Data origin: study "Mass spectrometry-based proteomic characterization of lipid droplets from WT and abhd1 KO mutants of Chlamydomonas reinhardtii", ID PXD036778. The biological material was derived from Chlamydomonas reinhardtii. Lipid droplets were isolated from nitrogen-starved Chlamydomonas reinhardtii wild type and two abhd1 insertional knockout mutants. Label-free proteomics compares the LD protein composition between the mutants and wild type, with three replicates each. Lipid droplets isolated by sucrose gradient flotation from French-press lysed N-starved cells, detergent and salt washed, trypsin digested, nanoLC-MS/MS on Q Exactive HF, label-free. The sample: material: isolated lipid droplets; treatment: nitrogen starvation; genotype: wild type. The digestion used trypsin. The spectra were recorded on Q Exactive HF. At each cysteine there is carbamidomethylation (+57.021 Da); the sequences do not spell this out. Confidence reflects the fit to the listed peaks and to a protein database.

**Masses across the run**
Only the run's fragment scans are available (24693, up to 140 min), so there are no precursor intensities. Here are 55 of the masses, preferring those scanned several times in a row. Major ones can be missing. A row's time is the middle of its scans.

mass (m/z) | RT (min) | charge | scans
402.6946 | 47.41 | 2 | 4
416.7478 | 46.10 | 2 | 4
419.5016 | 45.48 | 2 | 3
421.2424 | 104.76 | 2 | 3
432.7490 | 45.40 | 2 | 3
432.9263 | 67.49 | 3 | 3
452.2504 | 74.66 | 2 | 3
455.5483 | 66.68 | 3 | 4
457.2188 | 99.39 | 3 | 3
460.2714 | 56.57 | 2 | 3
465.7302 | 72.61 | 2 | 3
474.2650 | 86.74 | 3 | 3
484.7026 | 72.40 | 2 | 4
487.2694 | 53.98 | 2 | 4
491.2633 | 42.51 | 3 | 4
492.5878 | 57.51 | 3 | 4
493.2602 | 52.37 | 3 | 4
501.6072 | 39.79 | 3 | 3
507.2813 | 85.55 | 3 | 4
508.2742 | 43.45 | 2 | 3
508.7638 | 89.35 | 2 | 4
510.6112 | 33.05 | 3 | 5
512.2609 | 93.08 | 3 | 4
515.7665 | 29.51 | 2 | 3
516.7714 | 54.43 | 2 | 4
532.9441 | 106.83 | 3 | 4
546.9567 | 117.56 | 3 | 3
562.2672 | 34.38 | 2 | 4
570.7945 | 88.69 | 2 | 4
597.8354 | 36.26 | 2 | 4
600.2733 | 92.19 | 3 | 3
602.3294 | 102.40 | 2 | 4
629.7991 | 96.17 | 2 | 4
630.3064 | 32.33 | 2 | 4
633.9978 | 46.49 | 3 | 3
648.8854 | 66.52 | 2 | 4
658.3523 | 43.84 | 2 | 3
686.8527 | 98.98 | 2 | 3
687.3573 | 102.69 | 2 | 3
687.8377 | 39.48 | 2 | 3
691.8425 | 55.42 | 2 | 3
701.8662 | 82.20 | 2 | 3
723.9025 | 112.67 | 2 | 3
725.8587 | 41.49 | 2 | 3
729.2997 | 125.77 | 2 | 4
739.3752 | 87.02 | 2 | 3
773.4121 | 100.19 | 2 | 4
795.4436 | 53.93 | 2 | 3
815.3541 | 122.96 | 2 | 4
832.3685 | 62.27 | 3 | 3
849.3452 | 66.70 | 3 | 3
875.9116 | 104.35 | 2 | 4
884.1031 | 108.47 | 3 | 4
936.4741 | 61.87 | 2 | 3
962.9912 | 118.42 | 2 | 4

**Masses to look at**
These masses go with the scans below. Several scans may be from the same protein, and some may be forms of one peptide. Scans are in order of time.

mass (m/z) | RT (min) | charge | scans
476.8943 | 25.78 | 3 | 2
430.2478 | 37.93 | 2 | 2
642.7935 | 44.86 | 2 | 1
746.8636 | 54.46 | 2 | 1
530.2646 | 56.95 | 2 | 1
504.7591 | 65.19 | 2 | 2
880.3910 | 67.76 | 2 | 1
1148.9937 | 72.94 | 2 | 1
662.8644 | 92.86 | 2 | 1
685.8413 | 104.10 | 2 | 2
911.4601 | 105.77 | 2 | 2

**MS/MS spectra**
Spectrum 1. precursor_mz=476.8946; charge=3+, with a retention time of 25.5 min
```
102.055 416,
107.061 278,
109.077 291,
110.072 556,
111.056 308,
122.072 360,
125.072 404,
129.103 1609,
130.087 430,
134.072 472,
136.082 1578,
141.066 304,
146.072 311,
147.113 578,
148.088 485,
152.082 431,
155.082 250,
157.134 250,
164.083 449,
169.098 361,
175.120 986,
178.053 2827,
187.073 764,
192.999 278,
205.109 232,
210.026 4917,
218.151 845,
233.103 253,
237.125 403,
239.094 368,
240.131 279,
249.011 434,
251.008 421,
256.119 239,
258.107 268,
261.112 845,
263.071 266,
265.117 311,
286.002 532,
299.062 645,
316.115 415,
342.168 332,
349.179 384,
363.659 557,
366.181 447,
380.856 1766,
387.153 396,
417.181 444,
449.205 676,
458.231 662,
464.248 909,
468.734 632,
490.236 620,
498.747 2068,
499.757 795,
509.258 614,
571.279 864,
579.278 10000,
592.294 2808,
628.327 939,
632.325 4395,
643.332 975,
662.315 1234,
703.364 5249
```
Peak identities:
* 147.113 = y1 +K
* 218.151 = y2 +A
* 632.325 = y6
* 703.364 = y7 +A
* 464.248 = b4
* 579.278 = b5 +D
* 363.659 = b6^2 +M[Oxidation]
* 129.103 = y1-18
* 130.087 = y1-17
* 662.315 = b6-64
* 258.107 = int AGE
* 316.115 = int GEE
* 387.153 = int AGEE
* 102.055 = imm. E
Sequence: KTYADM[Oxidation]AGEEVAK - near certain
From: CR057 protein (CHLRE_03g172300v5, Q84X74)

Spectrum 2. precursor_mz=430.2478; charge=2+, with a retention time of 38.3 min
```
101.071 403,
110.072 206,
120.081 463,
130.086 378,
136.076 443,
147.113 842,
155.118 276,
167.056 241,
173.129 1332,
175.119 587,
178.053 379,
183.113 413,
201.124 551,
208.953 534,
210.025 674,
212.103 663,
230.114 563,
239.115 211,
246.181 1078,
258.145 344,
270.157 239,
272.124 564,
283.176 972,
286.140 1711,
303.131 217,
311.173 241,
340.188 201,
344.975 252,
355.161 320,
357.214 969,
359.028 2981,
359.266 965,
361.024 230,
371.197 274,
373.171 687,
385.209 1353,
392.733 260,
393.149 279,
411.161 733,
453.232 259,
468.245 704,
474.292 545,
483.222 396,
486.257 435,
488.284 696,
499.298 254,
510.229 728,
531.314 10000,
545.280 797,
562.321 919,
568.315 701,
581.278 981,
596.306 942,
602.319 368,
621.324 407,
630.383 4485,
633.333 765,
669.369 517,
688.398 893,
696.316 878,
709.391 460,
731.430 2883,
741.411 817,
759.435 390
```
Peak identities:
* 147.113 = y1 +K
* 246.181 = y2 +V
* 359.266 = y3 +I
* 474.292 = y4 +D
* 531.314 = y5 +G
* 630.383 = y6 +V
* 731.430 = y7 +T
* 230.114 = b3 +GAT
* 130.086 = y1-17
* 357.214 = y7-18^2
* 392.733 = y8-18^2
* 212.103 = b3-18
* 311.173 = b4-18
* 483.222 = b6-18
* 596.306 = b7-18
* 101.071 = a2
* 173.129 = int TV-28
* 183.113 = int TV-18
* 201.124 = int TV
* 258.145 = int TVG
* 272.124 = int VGD
* 286.140 = int GDI
* 373.171 = int TVGD
* 385.209 = int VGDI
Sequence: GATVGDIVK - near certain
From: CR057 protein (CHLRE_03g172300v5, Q84X74)

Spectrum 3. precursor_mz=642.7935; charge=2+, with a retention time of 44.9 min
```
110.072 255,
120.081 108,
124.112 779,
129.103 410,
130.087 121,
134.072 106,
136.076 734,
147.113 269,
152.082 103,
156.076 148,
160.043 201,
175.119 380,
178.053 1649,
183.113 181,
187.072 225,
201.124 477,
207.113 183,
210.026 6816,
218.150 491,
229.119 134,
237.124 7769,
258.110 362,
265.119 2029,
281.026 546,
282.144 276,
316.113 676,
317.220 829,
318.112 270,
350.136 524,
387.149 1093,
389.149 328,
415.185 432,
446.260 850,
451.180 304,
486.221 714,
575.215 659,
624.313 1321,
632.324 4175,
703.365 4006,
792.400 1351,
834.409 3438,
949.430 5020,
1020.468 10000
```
Relative to scan 1, this peptide measures about 144.09 Da lighter. Shared peaks include that scan's y1, y2, y6 and y7.
Peak identities:
* 147.113 = y1 +K
* 218.150 = y2 +A
* 317.220 = y3 +V
* 446.260 = y4 +E
* 632.324 = y6 +GE
* 703.365 = y7 +A
* 834.409 = y8 +M
* 949.430 = y9 +D
* 1020.468 = y10 +A
* 265.119 = b2 +TY
* 451.180 = b4 +AD
* 129.103 = y1-18
* 130.087 = y1-17
* 201.124 = y2-17
* 237.124 = a2
* 187.072 = int AD
* 229.119 = int EV
* 258.110 = int AGE
* 316.113 = int GEE
* 318.112 = int ADM
* 350.136 = int YAD
* 387.149 = int AGEE
* 389.149 = int ADMA
* 415.185 = int GEEV
* 136.076 = imm. Y
Sequence: TYADMAGEEVAK - near certain
From: CR057 protein (CHLRE_03g172300v5, Q84X74)

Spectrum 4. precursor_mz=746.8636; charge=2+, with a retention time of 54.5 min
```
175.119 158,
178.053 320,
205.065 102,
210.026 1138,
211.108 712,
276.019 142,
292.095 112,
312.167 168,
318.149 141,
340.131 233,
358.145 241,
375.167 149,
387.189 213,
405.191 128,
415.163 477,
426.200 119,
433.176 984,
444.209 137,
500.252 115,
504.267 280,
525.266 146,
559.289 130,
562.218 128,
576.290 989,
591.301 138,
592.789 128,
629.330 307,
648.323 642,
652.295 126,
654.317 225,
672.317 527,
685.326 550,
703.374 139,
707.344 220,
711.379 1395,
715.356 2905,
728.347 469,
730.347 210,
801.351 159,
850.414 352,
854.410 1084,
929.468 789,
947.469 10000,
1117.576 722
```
Peak identities:
* 504.267 = y4
* 591.301 = y5 +S
* 648.323 = y6 +G
* 850.414 = y8 +TT
* 947.469 = y9 +P
* 1117.576 = y11 +GL
* 559.289 = y11^2
* 433.176 = b4
* 387.189 = y3-18
* 929.468 = y9-18
* 211.108 = b2-18
* 358.145 = b3-18
* 415.163 = b4-18
* 205.065 = int M[Oxidation]G
* 292.095 = int SM[Oxidation]G
* 318.149 = int M[Oxidation]GL
* 444.209 = int PTTGS
Sequence: [Acetyl]-VSM[Oxidation]GLPTTGSVEEK - very likely
From: CR057 protein (CHLRE_03g172300v5, Q84X74)

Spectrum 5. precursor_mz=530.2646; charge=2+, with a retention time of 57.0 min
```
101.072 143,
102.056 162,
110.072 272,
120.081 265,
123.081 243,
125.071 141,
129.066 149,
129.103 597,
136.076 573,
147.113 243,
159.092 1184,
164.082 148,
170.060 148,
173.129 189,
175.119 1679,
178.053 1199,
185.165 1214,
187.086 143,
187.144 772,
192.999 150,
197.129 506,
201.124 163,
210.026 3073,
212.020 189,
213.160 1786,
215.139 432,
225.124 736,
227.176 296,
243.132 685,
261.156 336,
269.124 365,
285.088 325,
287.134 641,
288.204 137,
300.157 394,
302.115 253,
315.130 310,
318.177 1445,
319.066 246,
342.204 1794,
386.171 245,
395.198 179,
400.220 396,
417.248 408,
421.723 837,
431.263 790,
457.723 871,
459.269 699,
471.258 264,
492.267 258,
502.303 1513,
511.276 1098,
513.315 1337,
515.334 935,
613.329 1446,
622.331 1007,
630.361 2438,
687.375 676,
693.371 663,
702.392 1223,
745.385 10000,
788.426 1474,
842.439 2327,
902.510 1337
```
Peak identities:
* 147.113 = y1 +K
* 261.156 = y3 +GG
* 318.177 = y4 +G
* 431.263 = y5 +L
* 502.303 = y6 +A
* 630.361 = y7 +Q
* 745.385 = y8 +D
* 129.066 = b2 +GA
* 129.103 = y1-18
* 613.329 = y7-17
* 457.723 = y9-17^2
* 101.072 = a2
* 315.130 = int DQA
* 159.092 = imm. W
Sequence: GAWDQALGGGK - near certain
From: 3-oxo-5-alpha-steroid 4-dehydrogenase C-terminal domain-containing protein (CHLRE_17g720950v5, A8J6E6)

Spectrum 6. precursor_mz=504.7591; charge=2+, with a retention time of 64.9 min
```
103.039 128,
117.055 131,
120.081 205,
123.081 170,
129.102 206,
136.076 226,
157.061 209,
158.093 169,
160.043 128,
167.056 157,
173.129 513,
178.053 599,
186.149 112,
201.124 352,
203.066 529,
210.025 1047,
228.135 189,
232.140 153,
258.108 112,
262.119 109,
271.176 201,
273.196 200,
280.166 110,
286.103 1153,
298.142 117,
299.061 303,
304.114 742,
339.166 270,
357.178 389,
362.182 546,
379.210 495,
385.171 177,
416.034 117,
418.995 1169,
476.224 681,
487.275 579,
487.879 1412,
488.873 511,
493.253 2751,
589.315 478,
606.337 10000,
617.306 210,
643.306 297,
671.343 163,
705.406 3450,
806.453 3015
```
Peak identities:
* 232.140 = y2 +GR
* 379.210 = y3 +F
* 493.253 = y4 +N
* 606.337 = y5 +L
* 705.406 = y6 +V
* 806.453 = y7 +T
* 203.066 = b2 +SD
* 304.114 = b3 +T
* 158.093 = y1-17
* 362.182 = y3-17
* 476.224 = y4-17
* 589.315 = y5-17
* 286.103 = b3-18
* 385.171 = b4-18
* 173.129 = int TV-28
* 201.124 = int TV
* 228.135 = int LN
* 262.119 = int NF
* 120.081 = imm. F
Sequence: SDTVLNFGR - near certain
From: Uncharacterized protein (CHLRE_16g680454v5, A8JAB9)

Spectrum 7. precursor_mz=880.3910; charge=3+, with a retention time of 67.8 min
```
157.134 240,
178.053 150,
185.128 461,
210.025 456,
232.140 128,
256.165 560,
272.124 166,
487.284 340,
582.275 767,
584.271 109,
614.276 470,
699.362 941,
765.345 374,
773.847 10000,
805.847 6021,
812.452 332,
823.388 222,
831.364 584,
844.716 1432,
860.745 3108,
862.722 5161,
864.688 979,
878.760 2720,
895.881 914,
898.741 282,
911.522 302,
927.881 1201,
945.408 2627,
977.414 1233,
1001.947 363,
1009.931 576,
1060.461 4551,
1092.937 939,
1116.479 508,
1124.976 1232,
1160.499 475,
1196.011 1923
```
Peak identities:
* 232.140 = y2 +GR
* 614.276 = y10^2
* 805.847 = y14^2
* 927.881 = y16^2 +ED
* 977.414 = y17^2 +V
* 185.128 = b2 +AL
* 256.165 = b3 +A
* 582.275 = y10-64^2
* 773.847 = y14-64^2
* 895.881 = y16-64^2
* 157.134 = a2
* 272.124 = int AAE
Sequence: ALAAETEVEDGPNDEGEM[Oxidation]FTREGR - very likely
From: Cytochrome c1 (cyc1, Q9FQ96)

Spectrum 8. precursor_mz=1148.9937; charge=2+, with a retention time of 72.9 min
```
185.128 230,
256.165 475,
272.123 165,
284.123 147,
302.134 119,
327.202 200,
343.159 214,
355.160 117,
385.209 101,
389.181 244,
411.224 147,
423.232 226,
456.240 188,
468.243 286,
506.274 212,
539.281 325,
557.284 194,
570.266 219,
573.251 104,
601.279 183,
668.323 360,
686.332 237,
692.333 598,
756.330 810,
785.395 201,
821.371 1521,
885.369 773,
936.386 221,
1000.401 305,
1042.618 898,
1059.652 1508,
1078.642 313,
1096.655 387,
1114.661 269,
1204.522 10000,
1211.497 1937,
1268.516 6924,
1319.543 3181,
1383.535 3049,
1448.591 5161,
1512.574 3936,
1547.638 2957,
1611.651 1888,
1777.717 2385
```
Peak identities:
* 423.232 = y3 +FTR
* 570.266 = y4 +M[Oxidation]
* 756.330 = y6 +GE
* 885.369 = y7 +E
* 1000.401 = y8 +D
* 1211.497 = y10 +PN
* 1268.516 = y11 +G
* 1383.535 = y12 +D
* 1512.574 = y13 +E
* 1611.651 = y14 +V
* 185.128 = b2 +AL
* 256.165 = b3 +A
* 327.202 = b4 +A
* 456.240 = b5 +E
* 557.284 = b6 +T
* 686.332 = b7 +E
* 785.395 = b8 +V
* 692.333 = y6-64
* 821.371 = y7-64
* 1204.522 = y11-64
* 1319.543 = y12-64
* 1448.591 = y13-64
* 539.281 = b6-18
* 668.323 = b7-18
* 272.123 = int AAE
* 284.123 = int AET-18
* 302.134 = int AET
* 385.209 = int LAAE
Sequence: ALAAETEVEDGPNDEGEM[Oxidation]FTR - near certain
From: Cytochrome c1 (cyc1, Q9FQ96)

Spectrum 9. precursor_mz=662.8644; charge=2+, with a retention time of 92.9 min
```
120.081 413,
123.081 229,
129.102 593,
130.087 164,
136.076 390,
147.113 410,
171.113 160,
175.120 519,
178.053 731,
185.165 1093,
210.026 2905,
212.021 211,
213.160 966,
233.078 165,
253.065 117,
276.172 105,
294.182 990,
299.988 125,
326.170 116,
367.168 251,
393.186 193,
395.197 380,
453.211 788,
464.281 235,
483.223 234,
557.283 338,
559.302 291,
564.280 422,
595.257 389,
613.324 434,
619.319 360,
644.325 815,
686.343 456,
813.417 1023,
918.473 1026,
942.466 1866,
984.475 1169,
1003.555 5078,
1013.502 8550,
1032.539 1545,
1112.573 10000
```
Peak identities:
* 147.113 = y1 +K
* 294.182 = y2 +F
* 942.466 = y9
* 1013.502 = y10 +A
* 1112.573 = y11 +V
* 213.160 = b2 +VL
* 918.473 = b10
* 129.102 = y1-18
* 130.087 = y1-17
* 276.172 = y2-18
* 185.165 = a2
* 171.113 = int VA
* 120.081 = imm. F
Sequence: VLVAEQGAAGLFK, carrying a sodium ion in place of a proton (+21.982 Da) at an undetermined site - very likely
From: CR057 protein (CHLRE_03g172300v5, Q84X74)

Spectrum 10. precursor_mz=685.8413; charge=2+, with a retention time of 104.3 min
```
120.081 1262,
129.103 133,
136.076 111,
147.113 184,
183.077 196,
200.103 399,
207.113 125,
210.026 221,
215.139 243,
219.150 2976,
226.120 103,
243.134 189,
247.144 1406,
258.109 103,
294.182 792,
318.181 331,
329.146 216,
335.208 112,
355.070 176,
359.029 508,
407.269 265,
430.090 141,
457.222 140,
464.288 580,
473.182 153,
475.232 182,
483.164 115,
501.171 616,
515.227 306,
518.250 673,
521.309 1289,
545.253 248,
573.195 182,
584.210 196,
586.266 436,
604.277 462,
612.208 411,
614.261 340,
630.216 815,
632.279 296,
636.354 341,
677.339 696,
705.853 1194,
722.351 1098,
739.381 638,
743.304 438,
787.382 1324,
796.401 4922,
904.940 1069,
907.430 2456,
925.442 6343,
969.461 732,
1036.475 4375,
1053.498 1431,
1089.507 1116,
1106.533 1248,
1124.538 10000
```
Peak identities:
* 147.113 = y1 +K
* 294.182 = y2 +F
* 407.269 = y3 +L
* 464.288 = y4 +G
* 521.309 = y5 +G
* 739.381 = y6 +W[Dioxidation]
* 796.401 = y7 +G
* 925.442 = y8 +E
* 1053.498 = y9 +Q
* 1124.538 = y10 +A
* 247.144 = b2 +FV
* 318.181 = b3 +A
* 129.103 = y1-18
* 722.351 = y6-17
* 907.430 = y8-18
* 1036.475 = y9-17
* 518.250 = y9-18^2
* 1106.533 = y10-18
* 219.150 = a2
* 200.103 = int AQ
* 258.109 = int QE
* 329.146 = int AQE
* 120.081 = imm. F
Sequence: FVAQEGW[Dioxidation]GGLFK - very likely
From: CR057 protein (CHLRE_03g172300v5, Q84X74)

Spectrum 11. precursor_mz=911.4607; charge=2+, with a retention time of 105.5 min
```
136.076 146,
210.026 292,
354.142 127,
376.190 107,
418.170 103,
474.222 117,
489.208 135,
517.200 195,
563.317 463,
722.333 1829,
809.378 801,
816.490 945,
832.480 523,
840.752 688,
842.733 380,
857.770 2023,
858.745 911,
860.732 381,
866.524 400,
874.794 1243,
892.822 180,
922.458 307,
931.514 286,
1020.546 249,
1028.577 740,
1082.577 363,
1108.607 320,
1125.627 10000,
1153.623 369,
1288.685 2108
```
Peak identities:
* 376.190 = y4
* 816.490 = y8
* 931.514 = y9 +D
* 1028.577 = y10 +P
* 1125.627 = y11 +P
* 563.317 = y11^2
* 1288.685 = y12 +Y
* 1108.607 = y11-17
* 517.200 = b6-17
* 136.076 = imm. Y
Sequence: YANGGAYPPDLTLISGGR - very likely
From: Cytochrome c1 (cyc1, Q9FQ96)

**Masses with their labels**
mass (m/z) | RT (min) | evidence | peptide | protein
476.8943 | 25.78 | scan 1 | KTYADM[Oxidation]AGEEVAK | CR057 protein (Q84X74)
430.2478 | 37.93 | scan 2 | GATVGDIVK | CR057 protein (Q84X74)
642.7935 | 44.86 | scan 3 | TYADMAGEEVAK | CR057 protein (Q84X74)
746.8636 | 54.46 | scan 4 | [Acetyl]-VSM[Oxidation]GLPTTGSVEEK | CR057 protein (Q84X74)
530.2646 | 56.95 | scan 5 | GAWDQALGGGK | 3-oxo-5-alpha-steroid 4-dehydrogenase C-terminal domain-containing protein (A8J6E6)
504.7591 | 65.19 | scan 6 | SDTVLNFGR | Uncharacterized protein (A8JAB9)
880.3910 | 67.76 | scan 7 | ALAAETEVEDGPNDEGEM[Oxidation]FTREGR | cyc1
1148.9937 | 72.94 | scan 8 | ALAAETEVEDGPNDEGEM[Oxidation]FTR | cyc1
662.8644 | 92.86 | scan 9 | VLVAEQGAAGLFK, carrying a sodium ion in place of a proton (+21.982 Da) at an undetermined site | CR057 protein (Q84X74)
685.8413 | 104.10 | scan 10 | FVAQEGW[Dioxidation]GGLFK | CR057 protein (Q84X74)
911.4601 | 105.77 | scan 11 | YANGGAYPPDLTLISGGR | cyc1

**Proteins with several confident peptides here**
- Scans 1, 2, 3, 4, 9 and 10: 6 peptides of CR057 protein (CHLRE_03g172300v5, Q84X74). These scans cover residues 106-118, 143-155, 204-215, 293-301 and 336-349 of its 351 residues.
- Scans 7, 8 and 11: 3 peptides of Cytochrome c1 (cyc1, Q9FQ96). These scans cover residues 136-159 and 176-193 of its 314 residues.